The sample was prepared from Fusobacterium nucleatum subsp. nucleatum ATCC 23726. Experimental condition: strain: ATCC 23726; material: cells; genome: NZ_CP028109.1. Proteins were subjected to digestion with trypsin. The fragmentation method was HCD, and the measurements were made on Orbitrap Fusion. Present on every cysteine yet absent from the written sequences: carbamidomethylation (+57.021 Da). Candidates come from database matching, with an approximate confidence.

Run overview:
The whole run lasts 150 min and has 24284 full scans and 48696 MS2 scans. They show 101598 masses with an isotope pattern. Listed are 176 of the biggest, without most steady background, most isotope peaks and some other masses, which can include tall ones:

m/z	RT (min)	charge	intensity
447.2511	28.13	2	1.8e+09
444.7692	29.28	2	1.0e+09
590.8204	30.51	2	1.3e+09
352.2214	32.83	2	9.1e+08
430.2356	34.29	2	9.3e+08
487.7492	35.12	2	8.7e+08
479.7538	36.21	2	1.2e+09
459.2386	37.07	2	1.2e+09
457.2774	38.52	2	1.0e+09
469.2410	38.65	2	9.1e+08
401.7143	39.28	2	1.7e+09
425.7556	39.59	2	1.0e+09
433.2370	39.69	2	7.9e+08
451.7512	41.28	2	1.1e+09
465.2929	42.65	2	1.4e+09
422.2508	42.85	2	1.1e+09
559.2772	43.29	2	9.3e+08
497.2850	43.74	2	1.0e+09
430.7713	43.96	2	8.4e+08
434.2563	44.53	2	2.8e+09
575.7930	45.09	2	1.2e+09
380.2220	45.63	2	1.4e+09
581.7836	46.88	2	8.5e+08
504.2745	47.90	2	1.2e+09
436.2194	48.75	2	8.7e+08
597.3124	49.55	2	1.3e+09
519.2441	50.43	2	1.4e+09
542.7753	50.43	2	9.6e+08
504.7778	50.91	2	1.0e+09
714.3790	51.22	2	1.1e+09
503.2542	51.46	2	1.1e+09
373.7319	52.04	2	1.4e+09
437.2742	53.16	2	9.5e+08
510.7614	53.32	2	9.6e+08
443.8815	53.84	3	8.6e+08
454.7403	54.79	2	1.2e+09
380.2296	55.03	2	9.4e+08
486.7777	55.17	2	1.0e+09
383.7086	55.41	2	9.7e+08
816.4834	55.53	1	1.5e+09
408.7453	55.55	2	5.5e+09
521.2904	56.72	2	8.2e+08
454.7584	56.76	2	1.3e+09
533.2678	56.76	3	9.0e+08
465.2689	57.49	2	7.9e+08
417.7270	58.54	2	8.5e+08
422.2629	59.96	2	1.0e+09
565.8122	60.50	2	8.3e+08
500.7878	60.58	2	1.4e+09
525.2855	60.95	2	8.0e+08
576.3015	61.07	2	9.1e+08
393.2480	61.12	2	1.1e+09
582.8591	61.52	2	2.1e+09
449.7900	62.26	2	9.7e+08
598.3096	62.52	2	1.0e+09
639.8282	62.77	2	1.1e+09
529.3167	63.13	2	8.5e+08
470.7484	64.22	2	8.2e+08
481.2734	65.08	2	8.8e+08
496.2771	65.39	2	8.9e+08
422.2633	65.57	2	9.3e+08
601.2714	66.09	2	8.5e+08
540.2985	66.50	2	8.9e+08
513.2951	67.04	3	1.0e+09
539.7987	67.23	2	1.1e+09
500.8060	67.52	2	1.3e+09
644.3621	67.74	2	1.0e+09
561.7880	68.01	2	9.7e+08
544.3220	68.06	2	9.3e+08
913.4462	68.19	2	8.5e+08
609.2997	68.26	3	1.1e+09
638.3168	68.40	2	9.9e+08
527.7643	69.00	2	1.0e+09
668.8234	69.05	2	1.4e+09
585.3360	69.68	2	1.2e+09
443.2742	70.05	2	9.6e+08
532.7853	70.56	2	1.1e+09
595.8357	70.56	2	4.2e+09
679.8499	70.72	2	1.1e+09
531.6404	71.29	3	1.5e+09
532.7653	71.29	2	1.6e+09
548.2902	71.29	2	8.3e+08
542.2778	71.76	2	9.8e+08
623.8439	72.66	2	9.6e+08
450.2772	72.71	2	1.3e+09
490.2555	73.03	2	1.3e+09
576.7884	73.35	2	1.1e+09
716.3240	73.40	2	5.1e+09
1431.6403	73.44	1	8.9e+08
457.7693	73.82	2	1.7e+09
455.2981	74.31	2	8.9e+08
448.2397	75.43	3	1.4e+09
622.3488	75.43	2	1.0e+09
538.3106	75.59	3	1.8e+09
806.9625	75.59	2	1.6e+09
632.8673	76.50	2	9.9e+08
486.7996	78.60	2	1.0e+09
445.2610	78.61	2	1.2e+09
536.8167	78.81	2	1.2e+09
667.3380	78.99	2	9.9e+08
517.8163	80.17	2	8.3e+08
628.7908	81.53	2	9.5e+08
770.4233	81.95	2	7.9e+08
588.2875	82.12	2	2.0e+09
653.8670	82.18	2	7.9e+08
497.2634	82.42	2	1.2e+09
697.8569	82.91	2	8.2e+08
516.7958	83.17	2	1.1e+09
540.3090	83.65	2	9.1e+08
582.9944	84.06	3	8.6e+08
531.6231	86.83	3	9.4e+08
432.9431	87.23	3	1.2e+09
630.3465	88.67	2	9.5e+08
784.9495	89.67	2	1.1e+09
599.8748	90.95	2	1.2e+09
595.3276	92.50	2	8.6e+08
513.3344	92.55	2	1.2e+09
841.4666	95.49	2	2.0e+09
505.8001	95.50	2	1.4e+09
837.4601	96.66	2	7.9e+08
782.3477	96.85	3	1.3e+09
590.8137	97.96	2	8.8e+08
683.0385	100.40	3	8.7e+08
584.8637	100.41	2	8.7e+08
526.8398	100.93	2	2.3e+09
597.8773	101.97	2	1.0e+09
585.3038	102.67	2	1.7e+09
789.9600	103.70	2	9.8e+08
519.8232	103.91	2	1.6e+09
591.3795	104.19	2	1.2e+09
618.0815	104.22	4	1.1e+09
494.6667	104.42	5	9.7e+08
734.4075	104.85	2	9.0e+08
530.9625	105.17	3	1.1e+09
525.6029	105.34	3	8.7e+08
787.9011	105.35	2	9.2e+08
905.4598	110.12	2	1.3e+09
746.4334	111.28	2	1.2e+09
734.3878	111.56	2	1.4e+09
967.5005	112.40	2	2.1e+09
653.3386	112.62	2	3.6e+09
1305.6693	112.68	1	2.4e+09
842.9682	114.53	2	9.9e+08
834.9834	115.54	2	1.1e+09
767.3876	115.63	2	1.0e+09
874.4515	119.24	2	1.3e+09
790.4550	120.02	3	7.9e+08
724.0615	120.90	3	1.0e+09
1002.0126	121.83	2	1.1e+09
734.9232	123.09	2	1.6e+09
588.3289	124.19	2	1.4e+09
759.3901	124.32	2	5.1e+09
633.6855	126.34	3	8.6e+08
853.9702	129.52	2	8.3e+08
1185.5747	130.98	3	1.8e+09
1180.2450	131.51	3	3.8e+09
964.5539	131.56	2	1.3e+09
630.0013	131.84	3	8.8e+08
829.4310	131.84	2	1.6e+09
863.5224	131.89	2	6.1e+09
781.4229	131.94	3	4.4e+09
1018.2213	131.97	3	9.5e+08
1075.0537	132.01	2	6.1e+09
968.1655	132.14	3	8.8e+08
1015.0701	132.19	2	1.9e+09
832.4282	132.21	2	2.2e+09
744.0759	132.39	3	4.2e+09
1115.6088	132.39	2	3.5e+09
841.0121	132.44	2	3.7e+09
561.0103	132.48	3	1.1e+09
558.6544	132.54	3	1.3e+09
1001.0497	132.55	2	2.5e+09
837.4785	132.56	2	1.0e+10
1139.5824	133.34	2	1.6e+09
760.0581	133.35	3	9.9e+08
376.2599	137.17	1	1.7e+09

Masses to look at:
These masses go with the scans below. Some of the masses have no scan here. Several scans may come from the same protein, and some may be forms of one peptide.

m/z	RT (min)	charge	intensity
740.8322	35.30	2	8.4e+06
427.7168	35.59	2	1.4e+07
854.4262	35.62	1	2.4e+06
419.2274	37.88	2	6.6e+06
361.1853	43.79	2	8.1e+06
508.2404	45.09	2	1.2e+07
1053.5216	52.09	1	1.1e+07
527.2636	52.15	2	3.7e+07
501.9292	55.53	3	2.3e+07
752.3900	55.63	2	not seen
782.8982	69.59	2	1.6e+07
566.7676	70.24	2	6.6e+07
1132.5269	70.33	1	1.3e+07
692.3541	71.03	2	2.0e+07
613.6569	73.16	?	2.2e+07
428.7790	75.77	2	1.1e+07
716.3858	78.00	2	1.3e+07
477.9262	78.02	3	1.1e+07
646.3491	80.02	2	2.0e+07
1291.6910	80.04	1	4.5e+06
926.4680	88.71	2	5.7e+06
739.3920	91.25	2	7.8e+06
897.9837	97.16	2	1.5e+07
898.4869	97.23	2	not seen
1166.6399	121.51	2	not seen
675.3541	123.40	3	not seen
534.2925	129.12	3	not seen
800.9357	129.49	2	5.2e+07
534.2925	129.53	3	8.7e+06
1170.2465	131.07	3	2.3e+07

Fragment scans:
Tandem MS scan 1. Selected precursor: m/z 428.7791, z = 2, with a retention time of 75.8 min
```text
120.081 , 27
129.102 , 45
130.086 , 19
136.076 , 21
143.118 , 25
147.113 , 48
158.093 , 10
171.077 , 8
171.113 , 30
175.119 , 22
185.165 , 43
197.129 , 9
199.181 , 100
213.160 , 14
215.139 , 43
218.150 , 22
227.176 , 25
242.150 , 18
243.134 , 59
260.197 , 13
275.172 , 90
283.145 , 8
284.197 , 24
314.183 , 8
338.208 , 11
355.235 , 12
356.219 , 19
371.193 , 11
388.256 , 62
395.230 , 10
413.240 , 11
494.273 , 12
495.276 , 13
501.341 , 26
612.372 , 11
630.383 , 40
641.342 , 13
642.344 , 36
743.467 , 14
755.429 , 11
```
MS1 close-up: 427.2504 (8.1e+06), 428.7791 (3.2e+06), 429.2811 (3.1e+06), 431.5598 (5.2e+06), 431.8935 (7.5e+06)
Leading candidate: LLEIIGAK
ID confidence: almost certain, 99%
Not ruled out: none in contention
From: Helix-turn-helix domain-containing protein (HMPREF0397_1932, D5RFE7)
Identified fragments: 129.102 y1-H2O; 130.086 y1-NH3; 143.118 internal-IG-CO; 147.113 y1; 171.113 internal-IG; 199.181 a2; 215.139 internal-LE-CO; 218.150 y2; 227.176 b2; 242.150 internal-IGA; 243.134 internal-LE; 275.172 y3; 284.197 internal-IIG; 338.208 b3-H2O; 355.235 internal-IIGA; 356.219 b3; 388.256 y4; 413.240 internal-EIIG; 501.341 y5; 612.372 y6-H2O; 630.383 y6; 743.467 y7

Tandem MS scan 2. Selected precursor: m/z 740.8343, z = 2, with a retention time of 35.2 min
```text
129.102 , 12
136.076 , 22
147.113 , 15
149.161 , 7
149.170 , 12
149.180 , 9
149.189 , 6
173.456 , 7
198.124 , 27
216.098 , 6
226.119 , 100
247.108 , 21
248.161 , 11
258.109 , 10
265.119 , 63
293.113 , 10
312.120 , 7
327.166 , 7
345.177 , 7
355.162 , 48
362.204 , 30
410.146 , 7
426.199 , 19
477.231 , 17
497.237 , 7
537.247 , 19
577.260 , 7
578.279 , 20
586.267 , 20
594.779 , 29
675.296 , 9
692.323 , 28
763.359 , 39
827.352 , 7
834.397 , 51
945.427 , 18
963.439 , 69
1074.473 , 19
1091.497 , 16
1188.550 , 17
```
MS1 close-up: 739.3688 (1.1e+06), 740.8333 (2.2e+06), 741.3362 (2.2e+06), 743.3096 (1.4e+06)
Leading candidate: EYPQEAANTDNTK
ID confidence: almost certain, 99%
Not ruled out: none in contention
From: Lipoprotein (HMPREF0397_0449, D5RB64)
Identified fragments: 129.102 y1-H2O; 136.076 immonium Y; 147.113 y1; 198.124 internal-PQ-CO; 216.098 internal-NT; 226.119 internal-PQ; 248.161 y2; 258.109 internal-QE; 265.119 a2; 293.113 b2; 345.177 y3-NH3; 355.162 internal-PQE; 362.204 y3; 426.199 internal-PQEA; 477.231 y4; 497.237 internal-PQEAA; 537.247 y10-H2O 2+; 578.279 y5; 586.267 y11-NH3 2+; 594.779 y11 2+; 675.296 y6-NH3; 692.323 y6; 763.359 y7; 834.397 y8; 945.427 y9-H2O; 963.439 y9; 1074.473 y10-NH3; 1091.497 y10; 1188.550 y11

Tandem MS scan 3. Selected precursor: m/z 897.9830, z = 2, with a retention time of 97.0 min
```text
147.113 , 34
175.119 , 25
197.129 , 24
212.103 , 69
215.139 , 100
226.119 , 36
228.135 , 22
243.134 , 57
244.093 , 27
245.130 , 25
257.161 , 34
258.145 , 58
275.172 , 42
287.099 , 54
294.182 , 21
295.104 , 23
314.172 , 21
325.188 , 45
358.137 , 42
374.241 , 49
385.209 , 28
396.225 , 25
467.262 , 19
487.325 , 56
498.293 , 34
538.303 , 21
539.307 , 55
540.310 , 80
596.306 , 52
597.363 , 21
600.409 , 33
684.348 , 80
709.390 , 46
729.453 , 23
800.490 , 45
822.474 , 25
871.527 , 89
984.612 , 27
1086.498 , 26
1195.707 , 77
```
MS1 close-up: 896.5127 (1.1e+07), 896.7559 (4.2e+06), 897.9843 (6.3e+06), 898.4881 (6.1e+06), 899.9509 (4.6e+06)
Leading candidate: ELAN[Deamidated]GNPNIAAEILVQK
ID confidence: highly likely, 90%
Not ruled out: ELANGN[Deamidated]PNIAAEILVQK - less likely, 5%
From: Lipoprotein (HMPREF0397_0449, D5RB64)
Identified fragments, assuming the first: 147.113 y1; 212.103 internal-NP; 215.139 a2; 228.135 internal-NI; 243.134 b2; 244.093 internal-AN[Deamidated]G; 257.161 y2-H2O; 258.145 y2-NH3; 275.172 y2; 287.099 internal-N[Deamidated]GN; 314.172 b3; 325.188 internal-PNI; 358.137 internal-AN[Deamidated]GN; 374.241 y3; 385.209 internal-IAAE; 396.225 internal-PNIA; 467.262 internal-PNIAA; 487.325 y4; 596.306 internal-PNIAAE; 600.409 y5; 729.453 y6; 800.490 y7; 871.527 y8; 984.612 y9; 1195.707 y11

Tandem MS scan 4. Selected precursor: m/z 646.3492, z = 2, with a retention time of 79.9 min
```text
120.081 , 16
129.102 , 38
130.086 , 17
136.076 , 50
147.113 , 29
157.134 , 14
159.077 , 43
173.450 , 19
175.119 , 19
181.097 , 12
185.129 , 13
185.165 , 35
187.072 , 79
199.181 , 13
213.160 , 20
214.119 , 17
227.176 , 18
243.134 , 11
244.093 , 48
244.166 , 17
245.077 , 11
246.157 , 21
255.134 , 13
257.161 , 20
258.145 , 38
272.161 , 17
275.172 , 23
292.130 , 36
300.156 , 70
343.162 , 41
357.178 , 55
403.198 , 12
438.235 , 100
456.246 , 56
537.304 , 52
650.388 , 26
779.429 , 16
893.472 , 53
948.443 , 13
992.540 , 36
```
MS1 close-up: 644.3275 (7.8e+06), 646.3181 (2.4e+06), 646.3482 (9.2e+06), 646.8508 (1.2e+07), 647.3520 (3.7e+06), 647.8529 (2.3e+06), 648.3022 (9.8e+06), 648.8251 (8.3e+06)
Leading candidate: DAIVNEIVYQK
ID confidence: almost certain, 99%
Not ruled out: none in contention
From: Lipoprotein (HMPREF0397_0449, D5RB64)
Identified fragments: 129.102 y1-H2O; 130.086 y1-NH3; 136.076 immonium Y; 147.113 y1; 157.134 internal-AI-CO; 159.077 a2; 185.129 internal-AI; 185.165 internal-IV-CO; 187.072 b2; 213.160 internal-IV; 214.119 internal-VN; 243.134 internal-EI; 244.093 internal-NE; 257.161 y2-H2O; 258.145 y2-NH3; 272.161 a3; 275.172 y2; 292.130 internal-YQ; 300.156 b3; 343.162 internal-VNE; 357.178 internal-NEI; 438.235 y3; 456.246 internal-IVNE; 537.304 y4; 650.388 y5; 779.429 y6; 893.472 y7; 992.540 y8

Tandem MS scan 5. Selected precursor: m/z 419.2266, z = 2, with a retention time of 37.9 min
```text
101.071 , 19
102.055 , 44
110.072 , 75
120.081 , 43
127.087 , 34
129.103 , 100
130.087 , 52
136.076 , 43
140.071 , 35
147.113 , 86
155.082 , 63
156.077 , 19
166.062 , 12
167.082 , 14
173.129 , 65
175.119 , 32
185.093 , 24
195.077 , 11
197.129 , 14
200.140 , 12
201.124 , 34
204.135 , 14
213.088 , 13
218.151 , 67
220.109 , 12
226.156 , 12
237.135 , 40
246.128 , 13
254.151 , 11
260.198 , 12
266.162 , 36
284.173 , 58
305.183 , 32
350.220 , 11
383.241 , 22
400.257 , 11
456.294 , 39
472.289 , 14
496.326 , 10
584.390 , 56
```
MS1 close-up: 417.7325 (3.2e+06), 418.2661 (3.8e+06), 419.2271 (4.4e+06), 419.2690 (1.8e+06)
Leading candidate: [Gln->pyro-Glu]-QTEIVHK
ID confidence: almost certain, 99%
Not ruled out: none in contention
From: Lipoprotein (HMPREF0397_0449, D5RB64)
Identified fragments: 101.071 immonium Q; 102.055 immonium E; 110.072 immonium H; 129.103 y1-H2O; 130.087 y1-NH3; 147.113 y1; 185.093 a2; 195.077 b2-H2O; 213.088 b2; 266.162 y2-H2O; 284.173 y2; 350.220 internal-IVH; 383.241 y3; 496.326 y4

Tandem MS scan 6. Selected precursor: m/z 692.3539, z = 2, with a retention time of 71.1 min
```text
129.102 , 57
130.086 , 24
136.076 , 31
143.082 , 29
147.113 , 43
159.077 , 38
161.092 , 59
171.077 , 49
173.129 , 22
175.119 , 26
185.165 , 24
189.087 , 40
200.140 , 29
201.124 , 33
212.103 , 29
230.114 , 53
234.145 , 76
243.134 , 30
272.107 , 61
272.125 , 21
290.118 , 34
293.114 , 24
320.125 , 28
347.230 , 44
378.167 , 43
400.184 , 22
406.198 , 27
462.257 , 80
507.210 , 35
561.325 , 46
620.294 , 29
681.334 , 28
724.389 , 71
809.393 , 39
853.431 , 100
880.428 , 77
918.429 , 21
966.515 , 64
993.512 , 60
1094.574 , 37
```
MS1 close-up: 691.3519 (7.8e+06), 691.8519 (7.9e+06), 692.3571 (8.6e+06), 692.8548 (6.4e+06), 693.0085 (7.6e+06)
Leading candidate: TSTGAIEYVDISK
ID confidence: almost certain, 99%
Not ruled out: none in contention
From: RNA methyltransferase, TrmH family, group 3 (trmH, D5REJ5)
Identified fragments: 129.102 y1-H2O; 130.086 y1-NH3; 136.076 immonium Y; 147.113 y1; 159.077 internal-TG; 161.092 a2; 171.077 b2-H2O; 173.129 internal-IS-CO; 189.087 b2; 201.124 internal-IS; 212.103 internal-TGA-H2O; 230.114 internal-TGA; 234.145 y2; 243.134 internal-IE; 272.125 b3-H2O; 293.114 internal-EY; 347.230 y3; 378.167 internal-YVD; 400.184 b5-H2O; 406.198 internal-IEY; 462.257 y4; 507.210 internal-EYVD; 561.325 y5; 724.389 y6; 853.431 y7; 966.515 y8; 1094.574 y10
Apparently also in the isolation window: GMTVLAQAYNGTR/2 at m/z 691.35, with 175.119 y1; 290.118 b3; 681.334 y6; 809.393 y7; 880.428 y8; 993.512 y9

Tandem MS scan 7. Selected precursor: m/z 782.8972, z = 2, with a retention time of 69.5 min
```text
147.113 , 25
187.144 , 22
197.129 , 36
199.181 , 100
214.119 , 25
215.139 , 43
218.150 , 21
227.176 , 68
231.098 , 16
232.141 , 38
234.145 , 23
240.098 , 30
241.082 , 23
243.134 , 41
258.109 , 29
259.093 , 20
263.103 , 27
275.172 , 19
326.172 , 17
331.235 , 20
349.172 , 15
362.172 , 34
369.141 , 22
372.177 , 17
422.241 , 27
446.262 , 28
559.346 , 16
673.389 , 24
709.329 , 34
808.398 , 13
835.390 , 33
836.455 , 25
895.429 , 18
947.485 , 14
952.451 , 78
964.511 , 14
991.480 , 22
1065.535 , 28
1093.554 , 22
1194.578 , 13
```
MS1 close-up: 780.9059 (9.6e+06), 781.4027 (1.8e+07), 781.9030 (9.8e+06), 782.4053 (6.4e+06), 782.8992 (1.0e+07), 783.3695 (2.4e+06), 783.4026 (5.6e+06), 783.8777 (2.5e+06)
Leading candidate: LTEQEQYNLDLAK
ID confidence: almost certain, 99%
Not ruled out: none in contention
From: Lipoprotein (HMPREF0397_0449, D5RB64)
Identified fragments: 147.113 y1; 187.144 a2; 197.129 b2-H2O; 215.139 b2; 218.150 y2; 326.172 b3-H2O; 331.235 y3; 446.262 y4; 559.346 y5; 673.389 y6; 836.455 y7; 947.485 y8-NH3; 964.511 y8; 1093.554 y9

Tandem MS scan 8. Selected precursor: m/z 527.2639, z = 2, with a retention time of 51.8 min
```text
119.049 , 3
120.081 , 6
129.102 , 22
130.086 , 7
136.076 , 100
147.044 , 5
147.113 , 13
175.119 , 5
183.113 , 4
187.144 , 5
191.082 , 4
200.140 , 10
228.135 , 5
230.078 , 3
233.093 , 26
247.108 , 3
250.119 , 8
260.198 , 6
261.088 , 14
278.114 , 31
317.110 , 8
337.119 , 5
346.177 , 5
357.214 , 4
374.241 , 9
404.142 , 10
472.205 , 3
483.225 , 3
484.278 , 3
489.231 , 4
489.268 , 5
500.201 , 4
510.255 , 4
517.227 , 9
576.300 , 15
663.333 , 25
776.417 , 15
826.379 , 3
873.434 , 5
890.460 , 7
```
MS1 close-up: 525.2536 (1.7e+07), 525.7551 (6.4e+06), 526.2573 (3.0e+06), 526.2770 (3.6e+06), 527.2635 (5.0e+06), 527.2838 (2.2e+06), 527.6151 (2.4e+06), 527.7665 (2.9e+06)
Leading candidate: YNLSSDNIK
ID confidence: almost certain, 99%
Not ruled out: none in contention
From: S-adenosylmethionine synthase (metK, Q8RGE5)
Identified fragments: 129.102 y1-H2O; 130.086 y1-NH3; 136.076 immonium Y; 147.113 y1; 200.140 internal-NL-CO; 228.135 internal-NL; 230.078 internal-DN; 250.119 a2; 260.198 y2; 261.088 b2-NH3; 278.114 b2; 317.110 internal-SDN; 357.214 y3-NH3; 374.241 y3; 404.142 internal-SSDN; 489.268 y4; 576.300 y5; 663.333 y6; 776.417 y7; 873.434 y8-NH3; 890.460 y8

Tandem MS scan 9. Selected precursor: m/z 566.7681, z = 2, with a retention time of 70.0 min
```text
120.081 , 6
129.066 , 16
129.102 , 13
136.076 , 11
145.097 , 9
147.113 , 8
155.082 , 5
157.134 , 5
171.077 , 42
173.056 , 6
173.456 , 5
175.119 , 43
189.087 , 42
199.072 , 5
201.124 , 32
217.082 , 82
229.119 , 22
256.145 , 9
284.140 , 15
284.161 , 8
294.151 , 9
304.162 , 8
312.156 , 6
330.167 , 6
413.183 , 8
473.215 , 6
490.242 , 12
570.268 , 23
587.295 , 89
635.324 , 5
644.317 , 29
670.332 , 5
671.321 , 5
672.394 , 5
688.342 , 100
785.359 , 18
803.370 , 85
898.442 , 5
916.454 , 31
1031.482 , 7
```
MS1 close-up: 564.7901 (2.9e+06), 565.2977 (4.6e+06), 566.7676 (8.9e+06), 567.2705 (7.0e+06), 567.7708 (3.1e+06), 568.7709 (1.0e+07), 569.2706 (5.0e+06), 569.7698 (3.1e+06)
Leading candidate: TDIDTPWER
ID confidence: almost certain, 99%
Not ruled out: none in contention
From: S-adenosylmethionine synthase (metK, Q8RGE5)
Identified fragments: 175.119 y1; 189.087 a2; 199.072 b2-H2O; 201.124 internal-DI-CO; 217.082 b2; 229.119 internal-DI; 256.145 internal-PW-CO; 284.140 internal-PW; 294.151 y4 2+; 304.162 y2; 312.156 b3-H2O; 330.167 b3; 413.183 internal-PWE; 473.215 y3-NH3; 490.242 y3; 570.268 y4-NH3; 587.295 y4; 670.332 y5-H2O; 671.321 y5-NH3; 688.342 y5; 785.359 y6-H2O; 803.370 y6; 898.442 y7-H2O; 916.454 y7; 1031.482 y8

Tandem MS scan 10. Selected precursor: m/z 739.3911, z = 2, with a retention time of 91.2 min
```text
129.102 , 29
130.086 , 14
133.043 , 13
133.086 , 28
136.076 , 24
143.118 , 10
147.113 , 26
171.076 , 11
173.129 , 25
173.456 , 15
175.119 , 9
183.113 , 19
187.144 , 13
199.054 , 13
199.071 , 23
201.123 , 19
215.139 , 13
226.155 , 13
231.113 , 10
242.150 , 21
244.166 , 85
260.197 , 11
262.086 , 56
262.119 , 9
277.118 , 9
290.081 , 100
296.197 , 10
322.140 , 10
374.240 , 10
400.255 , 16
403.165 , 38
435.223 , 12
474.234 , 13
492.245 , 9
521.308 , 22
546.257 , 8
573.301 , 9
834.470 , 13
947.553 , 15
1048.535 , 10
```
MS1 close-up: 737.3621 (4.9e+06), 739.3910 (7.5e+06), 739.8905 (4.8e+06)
Leading candidate: CEIQLSYAIGVPK
ID confidence: almost certain, 99%
Not ruled out: none in contention
From: S-adenosylmethionine synthase (metK, Q8RGE5)
Identified fragments: 129.102 y1-H2O; 130.086 y1-NH3; 133.043 a1; 136.076 immonium Y; 147.113 y1; 173.129 internal-LS-CO; 183.113 internal-LS-H2O; 201.123 internal-LS; 226.155 y2-H2O; 242.150 internal-IQ; 244.166 y2; 262.086 a2; 290.081 b2; 322.140 internal-SYA; 400.255 y4; 403.165 b3; 435.223 internal-LSYA; 492.245 internal-QLSY; 834.470 y8; 947.553 y9

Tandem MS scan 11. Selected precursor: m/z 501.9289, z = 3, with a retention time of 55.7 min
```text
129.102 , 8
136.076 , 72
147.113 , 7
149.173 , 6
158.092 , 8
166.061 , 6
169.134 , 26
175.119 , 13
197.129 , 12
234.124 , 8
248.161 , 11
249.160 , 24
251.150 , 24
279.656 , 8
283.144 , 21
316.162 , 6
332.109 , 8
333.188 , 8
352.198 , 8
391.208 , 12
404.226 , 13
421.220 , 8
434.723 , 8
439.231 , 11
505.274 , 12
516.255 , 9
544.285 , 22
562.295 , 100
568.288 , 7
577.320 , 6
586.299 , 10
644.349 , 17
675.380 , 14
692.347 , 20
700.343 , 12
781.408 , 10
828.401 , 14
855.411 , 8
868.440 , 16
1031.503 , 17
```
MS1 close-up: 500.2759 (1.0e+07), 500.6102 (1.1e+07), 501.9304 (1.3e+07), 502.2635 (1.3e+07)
Leading candidate: YLPVYSHNQNIR
ID confidence: highly likely, 90%
Not ruled out: none in contention
From: Biotin-dependent carboxylase domain protein (HMPREF0397_1183, D5RD98)
Identified fragments: 136.076 immonium Y; 158.092 y1-NH3; 175.119 y1; 249.160 a2; 391.208 y6 2+; 434.723 y7 2+; 516.255 y8 2+; 644.349 y5; 781.408 y6; 868.440 y7; 1031.503 y8
Apparently also in the isolation window: IHTSFNQIGTATGR/3 at m/z 501.60, with 251.150 b2; 333.188 y3; 352.198 b3; 404.226 y4; 439.231 b4; 505.274 y5; 562.295 y6; 586.299 b5; 675.380 y7; 700.343 b6; 828.401 b7

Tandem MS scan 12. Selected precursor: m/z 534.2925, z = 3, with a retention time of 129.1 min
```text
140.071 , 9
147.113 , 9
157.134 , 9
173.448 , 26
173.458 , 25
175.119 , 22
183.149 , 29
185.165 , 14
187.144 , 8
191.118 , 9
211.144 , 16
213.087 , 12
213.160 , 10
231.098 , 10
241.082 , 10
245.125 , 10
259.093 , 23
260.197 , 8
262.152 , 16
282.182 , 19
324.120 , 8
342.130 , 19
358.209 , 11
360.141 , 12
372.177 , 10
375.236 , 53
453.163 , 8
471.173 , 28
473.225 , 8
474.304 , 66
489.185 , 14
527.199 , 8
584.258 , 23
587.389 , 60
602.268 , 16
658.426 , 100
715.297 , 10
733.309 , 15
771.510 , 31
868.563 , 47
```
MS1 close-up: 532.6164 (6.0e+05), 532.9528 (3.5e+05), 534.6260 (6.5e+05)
Leading candidate: ETEELMPLALVLSR
ID confidence: almost certain, 99%
Not ruled out: none in contention
From: S-adenosylmethionine synthase (metK, Q8RGE5)
Identified fragments: 175.119 y1; 183.149 internal-PL-CO; 185.165 internal-LV-CO; 211.144 internal-PL; 213.087 b2-H2O; 213.160 internal-LV; 231.098 b2; 241.082 internal-EE-H2O; 245.125 y2-NH3; 259.093 internal-EE; 262.152 y2; 282.182 internal-PLA; 342.130 b3-H2O; 358.209 y3-NH3; 360.141 b3; 372.177 internal-EEL; 375.236 y3; 471.173 b4-H2O; 473.225 internal-TEEL; 474.304 y4; 489.185 b4; 584.258 b5-H2O; 587.389 y5; 602.268 b5; 658.426 y6; 715.297 b6-H2O; 733.309 b6; 771.510 y7; 868.563 y8

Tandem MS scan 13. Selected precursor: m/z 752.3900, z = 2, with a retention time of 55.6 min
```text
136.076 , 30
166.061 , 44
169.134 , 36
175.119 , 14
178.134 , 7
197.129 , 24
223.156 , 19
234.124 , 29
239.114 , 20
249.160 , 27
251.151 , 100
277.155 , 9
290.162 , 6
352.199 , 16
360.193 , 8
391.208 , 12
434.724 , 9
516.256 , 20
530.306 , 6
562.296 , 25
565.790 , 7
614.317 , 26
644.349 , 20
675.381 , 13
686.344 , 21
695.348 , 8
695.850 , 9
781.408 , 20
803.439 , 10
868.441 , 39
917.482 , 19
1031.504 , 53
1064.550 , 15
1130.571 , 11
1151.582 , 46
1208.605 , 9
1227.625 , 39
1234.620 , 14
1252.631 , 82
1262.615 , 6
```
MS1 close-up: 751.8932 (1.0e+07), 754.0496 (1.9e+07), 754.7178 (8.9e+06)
The same neutral mass as scan 11, in a different charge state and at about the same time. Shared peaks include scan 11's y1, y5, y6, y6 2+, y7, y7 2+, y8 and y8 2+.
Leading candidate: YLPVYSHNQNIR
ID confidence: almost certain, 99%
Not ruled out: none in contention
From: Biotin-dependent carboxylase domain protein (HMPREF0397_1183, D5RD98)
Identified fragments: 136.076 immonium Y; 175.119 y1; 249.160 a2; 277.155 b2; 360.193 internal-PVY; 391.208 y6 2+; 434.724 y7 2+; 516.256 y8 2+; 530.306 y4; 565.790 y9 2+; 614.317 y10 2+; 644.349 y5; 781.408 y6; 868.441 y7; 1031.504 y8; 1130.571 y9; 1227.625 y10
Apparently also in the isolation window: IHTSFNQIGTATGR/2 at m/z 751.89, with 251.151 b2; 352.199 b3; 562.296 y6; 675.381 y7; 803.439 y8; 917.482 y9; 1064.550 y10; 1151.582 y11; 1252.631 y12

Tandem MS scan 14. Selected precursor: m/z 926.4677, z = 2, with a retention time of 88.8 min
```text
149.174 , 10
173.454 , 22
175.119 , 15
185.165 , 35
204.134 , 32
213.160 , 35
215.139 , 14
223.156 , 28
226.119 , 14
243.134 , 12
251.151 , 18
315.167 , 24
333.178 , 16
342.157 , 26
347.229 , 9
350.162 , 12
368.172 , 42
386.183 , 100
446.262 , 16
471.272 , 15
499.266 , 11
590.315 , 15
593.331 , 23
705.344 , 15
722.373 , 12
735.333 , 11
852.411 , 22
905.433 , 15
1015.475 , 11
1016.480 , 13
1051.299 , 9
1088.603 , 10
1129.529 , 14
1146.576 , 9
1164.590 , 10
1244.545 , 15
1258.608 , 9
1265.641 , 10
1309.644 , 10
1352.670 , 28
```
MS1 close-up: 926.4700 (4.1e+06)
Leading candidate: IVLGPQDNYFDENSIK
ID confidence: highly likely, 90%
Not ruled out: none in contention
From: Biotin-dependent carboxylase domain protein (HMPREF0397_1183, D5RD98)
Identified fragments: 185.165 a2; 213.160 b2; 315.167 internal-NSI; 347.229 y3; 590.315 y5; 705.344 y6; 735.333 y12 2+; 852.411 y7; 1015.475 y8; 1244.545 y10
Apparently also in the isolation window: FTHISTGGGASLEFLEGK/2 at m/z 925.97, with 204.134 y2; 333.178 y3; 386.183 b3; 446.262 y4; 499.266 b4; 593.331 y5; 722.373 y6; 1016.480 b11; 1164.590 y12; 1258.608 b13; 1265.641 y13; 1352.670 y14

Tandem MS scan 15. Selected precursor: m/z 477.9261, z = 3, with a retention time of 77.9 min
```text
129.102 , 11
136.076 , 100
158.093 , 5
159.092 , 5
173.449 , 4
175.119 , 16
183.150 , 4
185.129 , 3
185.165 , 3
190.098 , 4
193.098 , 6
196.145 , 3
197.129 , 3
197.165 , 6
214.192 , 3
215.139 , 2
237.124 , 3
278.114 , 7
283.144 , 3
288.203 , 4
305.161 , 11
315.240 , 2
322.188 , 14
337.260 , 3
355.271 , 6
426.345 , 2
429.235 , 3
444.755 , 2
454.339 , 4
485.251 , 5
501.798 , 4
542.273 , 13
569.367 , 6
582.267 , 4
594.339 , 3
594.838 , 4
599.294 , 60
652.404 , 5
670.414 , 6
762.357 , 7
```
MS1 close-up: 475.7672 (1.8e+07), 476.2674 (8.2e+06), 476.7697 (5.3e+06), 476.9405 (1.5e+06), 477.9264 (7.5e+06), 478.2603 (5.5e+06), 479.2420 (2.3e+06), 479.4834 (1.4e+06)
Leading candidate: KIIVDTYGGYFR
ID confidence: almost certain, 99%
Not ruled out: none in contention
From: a variant or close relative of S-adenosylmethionine synthase (metK, Q8RGE5)
Identified fragments: 136.076 immonium Y; 158.093 y1-NH3; 175.119 y1; 214.192 a2; 278.114 internal-YGG; 305.161 y2-NH3; 322.188 y2; 337.260 b3-H2O; 355.271 b3; 426.345 a4; 429.235 internal-IVDT; 454.339 b4; 485.251 y3; 542.273 y4; 569.367 b5; 582.267 y5-NH3; 599.294 y5; 652.404 b6-H2O; 670.414 b6; 762.357 y6

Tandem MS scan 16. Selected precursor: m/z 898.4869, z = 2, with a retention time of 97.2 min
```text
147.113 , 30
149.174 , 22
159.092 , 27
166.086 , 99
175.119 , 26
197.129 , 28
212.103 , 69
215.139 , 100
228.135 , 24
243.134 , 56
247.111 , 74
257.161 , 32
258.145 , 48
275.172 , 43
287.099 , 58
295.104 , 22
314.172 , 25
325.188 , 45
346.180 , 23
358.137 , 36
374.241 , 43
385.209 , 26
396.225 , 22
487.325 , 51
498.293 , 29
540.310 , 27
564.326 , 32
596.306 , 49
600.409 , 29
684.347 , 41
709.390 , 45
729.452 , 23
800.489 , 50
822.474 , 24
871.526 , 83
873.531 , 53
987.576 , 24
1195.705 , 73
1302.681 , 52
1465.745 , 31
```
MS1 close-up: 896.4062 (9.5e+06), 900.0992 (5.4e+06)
Leading candidate: ELAN[Deamidated]GNPNIAAEILVQK picked at isotope +1
ID confidence: more likely than not, 80%
Not ruled out: ELANGN[Deamidated]PNIAAEILVQK picked at isotope +1 - less likely, 5%
From: Lipoprotein (HMPREF0397_0449, D5RB64)
Identified fragments, assuming the first: 147.113 y1; 215.139 a2; 243.134 b2; 257.161 y2-H2O; 258.145 y2-NH3; 275.172 y2; 287.099 internal-N[Deamidated]GN; 314.172 b3; 325.188 internal-PNI; 358.137 internal-AN[Deamidated]GN; 374.241 y3; 385.209 internal-IAAE; 396.225 internal-PNIA; 487.325 y4; 596.306 internal-PNIAAE; 600.409 y5; 729.452 y6; 800.489 y7; 871.526 y8; 1195.705 y11

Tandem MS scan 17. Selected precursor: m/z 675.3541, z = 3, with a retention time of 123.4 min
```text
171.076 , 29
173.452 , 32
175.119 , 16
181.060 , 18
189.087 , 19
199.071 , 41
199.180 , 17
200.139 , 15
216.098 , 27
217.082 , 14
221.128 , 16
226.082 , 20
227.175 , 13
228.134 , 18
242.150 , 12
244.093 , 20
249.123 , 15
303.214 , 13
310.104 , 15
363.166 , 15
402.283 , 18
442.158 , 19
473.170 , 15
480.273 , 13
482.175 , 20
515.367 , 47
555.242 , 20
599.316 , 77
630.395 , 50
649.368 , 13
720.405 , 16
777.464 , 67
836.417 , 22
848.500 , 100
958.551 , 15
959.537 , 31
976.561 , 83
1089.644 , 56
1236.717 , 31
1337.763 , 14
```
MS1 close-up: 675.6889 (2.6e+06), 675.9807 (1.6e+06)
Leading candidate: ESENLNTFLQAFDIVRK
ID confidence: almost certain, 99%
Not ruled out: none in contention
From: Helix-turn-helix domain-containing protein (HMPREF0397_1932, D5RFE7)
Identified fragments: 189.087 a2; 199.071 b2-H2O; 200.139 internal-NL-CO; 216.098 internal-NT; 217.082 b2; 221.128 internal-TF-CO; 226.082 internal-EN-H2O; 228.134 internal-NL; 242.150 internal-LQ; 244.093 internal-EN; 249.123 internal-TF; 303.214 y2; 363.166 internal-NTF; 402.283 y3; 442.158 b4-H2O; 480.273 y8-NH3 2+; 515.367 y4; 555.242 b5-H2O; 630.395 y5; 777.464 y6; 848.500 y7; 958.551 y8-H2O; 959.537 y8-NH3; 976.561 y8; 1089.644 y9; 1236.717 y10; 1337.763 y11

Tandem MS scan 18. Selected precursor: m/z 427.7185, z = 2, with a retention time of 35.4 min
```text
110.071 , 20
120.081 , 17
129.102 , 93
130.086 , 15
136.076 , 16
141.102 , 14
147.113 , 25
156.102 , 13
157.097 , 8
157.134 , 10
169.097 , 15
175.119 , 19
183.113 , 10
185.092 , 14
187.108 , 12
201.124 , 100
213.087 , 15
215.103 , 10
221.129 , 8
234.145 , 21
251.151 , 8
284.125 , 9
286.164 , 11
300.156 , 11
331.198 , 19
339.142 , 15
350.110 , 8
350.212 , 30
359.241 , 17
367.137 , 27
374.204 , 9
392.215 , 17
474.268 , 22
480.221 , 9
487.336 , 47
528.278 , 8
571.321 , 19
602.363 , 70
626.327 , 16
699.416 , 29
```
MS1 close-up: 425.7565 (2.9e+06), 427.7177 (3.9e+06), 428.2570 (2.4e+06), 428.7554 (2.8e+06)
Leading candidate: VDTFGTSK
ID confidence: highly likely, 90%
Not ruled out: none in contention
From: S-adenosylmethionine synthase (metK, Q8RGE5)
Identified fragments: 120.081 immonium F; 129.102 y1-H2O; 130.086 y1-NH3; 147.113 y1; 187.108 a2; 215.103 b2; 234.145 y2; 374.204 y4-H2O; 392.215 y4

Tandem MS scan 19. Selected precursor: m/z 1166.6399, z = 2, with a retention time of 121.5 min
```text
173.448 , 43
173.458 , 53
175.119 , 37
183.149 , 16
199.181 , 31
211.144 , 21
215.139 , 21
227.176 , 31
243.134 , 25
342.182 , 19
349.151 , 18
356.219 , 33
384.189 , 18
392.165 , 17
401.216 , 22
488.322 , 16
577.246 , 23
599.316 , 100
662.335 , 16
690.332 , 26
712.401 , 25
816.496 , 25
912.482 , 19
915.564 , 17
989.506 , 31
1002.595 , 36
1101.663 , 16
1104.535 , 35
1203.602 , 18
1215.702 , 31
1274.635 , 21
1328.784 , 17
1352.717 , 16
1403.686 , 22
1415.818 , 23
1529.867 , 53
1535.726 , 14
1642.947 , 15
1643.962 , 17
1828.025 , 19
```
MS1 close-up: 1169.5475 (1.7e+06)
Leading candidate: IPMYGQINSLNVSVASGILLSR
ID confidence: almost certain, 99%
Not ruled out: none in contention
From: RNA methyltransferase, TrmH family, group 3 (trmH, D5REJ5)
Identified fragments: 175.119 y1; 183.149 a2; 211.144 b2; 342.182 b3; 349.151 internal-YGQ; 392.165 internal-PMY; 488.322 y4; 577.246 internal-PMYGQ; 662.335 a6; 690.332 b6; 816.496 y8; 915.564 y9; 1002.595 y10; 1101.663 y11; 1215.702 y12; 1328.784 y13; 1415.818 y14; 1529.867 y15; 1642.947 y16; 1643.962 y16 isotope; 1828.025 y18

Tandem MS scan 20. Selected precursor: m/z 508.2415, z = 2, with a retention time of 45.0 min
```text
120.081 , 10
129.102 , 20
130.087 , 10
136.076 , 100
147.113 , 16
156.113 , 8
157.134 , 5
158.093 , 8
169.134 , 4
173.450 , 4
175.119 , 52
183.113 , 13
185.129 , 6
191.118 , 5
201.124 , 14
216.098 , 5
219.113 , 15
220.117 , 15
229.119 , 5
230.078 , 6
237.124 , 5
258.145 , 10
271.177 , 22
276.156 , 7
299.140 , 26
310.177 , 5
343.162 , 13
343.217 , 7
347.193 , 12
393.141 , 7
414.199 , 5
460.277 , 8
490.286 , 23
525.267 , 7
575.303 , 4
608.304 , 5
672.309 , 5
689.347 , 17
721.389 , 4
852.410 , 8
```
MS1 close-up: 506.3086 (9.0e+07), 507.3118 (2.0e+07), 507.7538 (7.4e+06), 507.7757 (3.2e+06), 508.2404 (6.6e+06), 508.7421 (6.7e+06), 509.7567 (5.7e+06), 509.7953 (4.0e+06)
Leading candidate: YYNDLAEK
ID confidence: almost certain, 99%
Not ruled out: none in contention
From: Lipoprotein (HMPREF0397_0449, D5RB64)
Identified fragments: 129.102 y1-H2O; 130.087 y1-NH3; 136.076 immonium Y; 147.113 y1; 157.134 internal-LA-CO; 185.129 internal-LA; 201.124 internal-DL-CO; 229.119 internal-DL; 230.078 internal-ND; 258.145 y2-H2O; 276.156 y2; 299.140 a2; 343.162 internal-NDL; 347.193 y3; 393.141 internal-YND; 414.199 internal-NDLA; 460.277 y4; 575.303 y5; 689.347 y6; 852.410 y7

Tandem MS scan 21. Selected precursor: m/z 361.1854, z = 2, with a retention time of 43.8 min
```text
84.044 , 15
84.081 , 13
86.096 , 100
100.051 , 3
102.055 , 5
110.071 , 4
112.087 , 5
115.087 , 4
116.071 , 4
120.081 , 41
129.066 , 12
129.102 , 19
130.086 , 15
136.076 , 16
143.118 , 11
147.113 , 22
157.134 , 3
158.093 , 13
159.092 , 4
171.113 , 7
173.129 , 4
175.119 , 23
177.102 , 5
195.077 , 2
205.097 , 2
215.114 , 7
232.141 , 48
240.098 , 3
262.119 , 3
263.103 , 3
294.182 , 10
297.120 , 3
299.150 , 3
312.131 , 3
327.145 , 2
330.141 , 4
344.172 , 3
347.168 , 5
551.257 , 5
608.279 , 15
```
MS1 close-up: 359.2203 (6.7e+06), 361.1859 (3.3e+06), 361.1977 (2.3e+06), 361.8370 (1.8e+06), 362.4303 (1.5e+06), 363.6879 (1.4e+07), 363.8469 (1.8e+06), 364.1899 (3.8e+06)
Leading candidate: LGGFDGR
ID confidence: almost certain, 99%
Not ruled out: none in contention
From: Biotin-dependent carboxylase domain protein (HMPREF0397_1183, D5RD98)
Identified fragments: 86.096 immonium L/I; 112.087 immonium R-NH3; 120.081 immonium F; 143.118 a2; 158.093 y1-NH3; 171.113 b2; 175.119 y1; 177.102 internal-GF-CO; 205.097 internal-GF; 215.114 y2-NH3; 232.141 y2; 262.119 internal-GGF; 263.103 internal-FD; 330.141 y3-NH3; 347.168 y3; 551.257 y5; 608.279 y6

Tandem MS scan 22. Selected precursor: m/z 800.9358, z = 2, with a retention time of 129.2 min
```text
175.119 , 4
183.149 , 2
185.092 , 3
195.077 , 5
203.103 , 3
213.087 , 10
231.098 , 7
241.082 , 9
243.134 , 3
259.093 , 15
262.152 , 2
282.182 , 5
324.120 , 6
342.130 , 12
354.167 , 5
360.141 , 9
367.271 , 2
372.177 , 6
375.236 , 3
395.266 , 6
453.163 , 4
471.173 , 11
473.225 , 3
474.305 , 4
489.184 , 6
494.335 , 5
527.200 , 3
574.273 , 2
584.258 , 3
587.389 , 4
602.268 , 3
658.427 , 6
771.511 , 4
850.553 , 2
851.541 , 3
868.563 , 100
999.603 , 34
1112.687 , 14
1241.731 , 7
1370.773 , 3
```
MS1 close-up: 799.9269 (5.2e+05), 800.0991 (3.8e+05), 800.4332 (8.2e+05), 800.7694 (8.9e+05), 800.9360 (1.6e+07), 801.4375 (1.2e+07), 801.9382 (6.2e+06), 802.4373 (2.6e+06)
Same neutral mass as scan 12, in a different charge state and at about the same time. The peaks in common include scan 12's y1, y2, y3, y4, y5, y6, y7 and y8.
Leading candidate: ETEELMPLALVLSR
ID confidence: almost certain, 99%
Not ruled out: none in contention
From: S-adenosylmethionine synthase (metK, Q8RGE5)
Identified fragments: 175.119 y1; 203.103 a2; 213.087 b2-H2O; 231.098 b2; 241.082 internal-EE-H2O; 243.134 internal-EL; 259.093 internal-EE; 262.152 y2; 282.182 internal-PLA; 342.130 b3-H2O; 354.167 internal-EEL-H2O; 360.141 b3; 372.177 internal-EEL; 375.236 y3; 395.266 internal-PLAL; 471.173 b4-H2O; 473.225 internal-TEEL; 474.305 y4; 489.184 b4; 494.335 internal-PLALV; 574.273 a5; 584.258 b5-H2O; 587.389 y5; 602.268 b5; 658.427 y6; 771.511 y7; 850.553 y8-H2O; 851.541 y8-NH3; 868.563 y8; 999.603 y9; 1112.687 y10; 1241.731 y11; 1370.773 y12

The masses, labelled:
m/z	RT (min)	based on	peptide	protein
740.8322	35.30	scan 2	EYPQEAANTDNTK	Lipoprotein (D5RB64)
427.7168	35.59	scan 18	VDTFGTSK	metK
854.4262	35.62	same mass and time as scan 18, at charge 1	VDTFGTSK	metK
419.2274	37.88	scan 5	[Gln->pyro-Glu]-QTEIVHK	Lipoprotein (D5RB64)
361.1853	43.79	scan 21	LGGFDGR	Biotin-dependent carboxylase domain protein (D5RD98)
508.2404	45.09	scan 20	YYNDLAEK	Lipoprotein (D5RB64)
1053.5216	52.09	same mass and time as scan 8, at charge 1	YNLSSDNIK	metK
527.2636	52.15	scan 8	YNLSSDNIK	metK
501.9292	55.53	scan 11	YLPVYSHNQNIR	Biotin-dependent carboxylase domain protein (D5RD98)
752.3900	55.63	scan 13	YLPVYSHNQNIR	Biotin-dependent carboxylase domain protein (D5RD98)
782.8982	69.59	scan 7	LTEQEQYNLDLAK	Lipoprotein (D5RB64)
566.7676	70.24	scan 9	TDIDTPWER	metK
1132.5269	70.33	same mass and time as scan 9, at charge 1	TDIDTPWER	metK
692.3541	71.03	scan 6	TSTGAIEYVDISK	trmH
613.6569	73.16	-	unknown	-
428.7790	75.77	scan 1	LLEIIGAK	Helix-turn-helix domain-containing protein (D5RFE7)
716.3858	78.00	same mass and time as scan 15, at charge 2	KIIVDTYGGYFR	a variant or close relative of metK
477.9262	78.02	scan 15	KIIVDTYGGYFR	a variant or close relative of metK
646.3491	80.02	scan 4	DAIVNEIVYQK	Lipoprotein (D5RB64)
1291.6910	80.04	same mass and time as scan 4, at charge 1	DAIVNEIVYQK	Lipoprotein (D5RB64)
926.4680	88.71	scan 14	IVLGPQDNYFDENSIK	Biotin-dependent carboxylase domain protein (D5RD98)
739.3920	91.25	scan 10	CEIQLSYAIGVPK	metK
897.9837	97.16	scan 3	ELAN[Deamidated]GNPNIAAEILVQK (site uncertain)	Lipoprotein (D5RB64)
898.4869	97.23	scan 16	ELAN[Deamidated]GNPNIAAEILVQK picked at isotope +1 (uncertain)	Lipoprotein (D5RB64)
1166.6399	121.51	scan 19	IPMYGQINSLNVSVASGILLSR	trmH
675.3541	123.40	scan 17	ESENLNTFLQAFDIVRK	Helix-turn-helix domain-containing protein (D5RFE7)
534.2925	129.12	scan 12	ETEELMPLALVLSR	metK
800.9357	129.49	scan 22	ETEELMPLALVLSR	metK
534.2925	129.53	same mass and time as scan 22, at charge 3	ETEELMPLALVLSR	metK
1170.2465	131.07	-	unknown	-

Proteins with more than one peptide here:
- Scans 1 and 17: 2 peptides of Helix-turn-helix domain-containing protein (HMPREF0397_1932, D5RFE7). These scans cover residues 327-334 and 405-421 of its 468 residues.
- Scans 2, 3, 4, 5, 7, 16 and 20: 6 peptides of Lipoprotein (HMPREF0397_0449, D5RB64). These scans cover residues 55-71, 82-94, 143-168 and 178-190 of its 196 residues.
- Scans 6 and 19: 2 peptides of RNA methyltransferase, TrmH family, group 3 (trmH, D5REJ5). These scans cover residues 134-146 and 209-230 of its 234 residues.
- Scans 8, 9, 10, 12, 15, 18 and 22: 6 peptides of S-adenosylmethionine synthase (metK, Q8RGE5) or of its close relatives.
- Scans 11, 13, 14 and 21: 3 peptides of Biotin-dependent carboxylase domain protein (HMPREF0397_1183, D5RD98). These scans cover residues 138-144 and 170-197 of its 336 residues.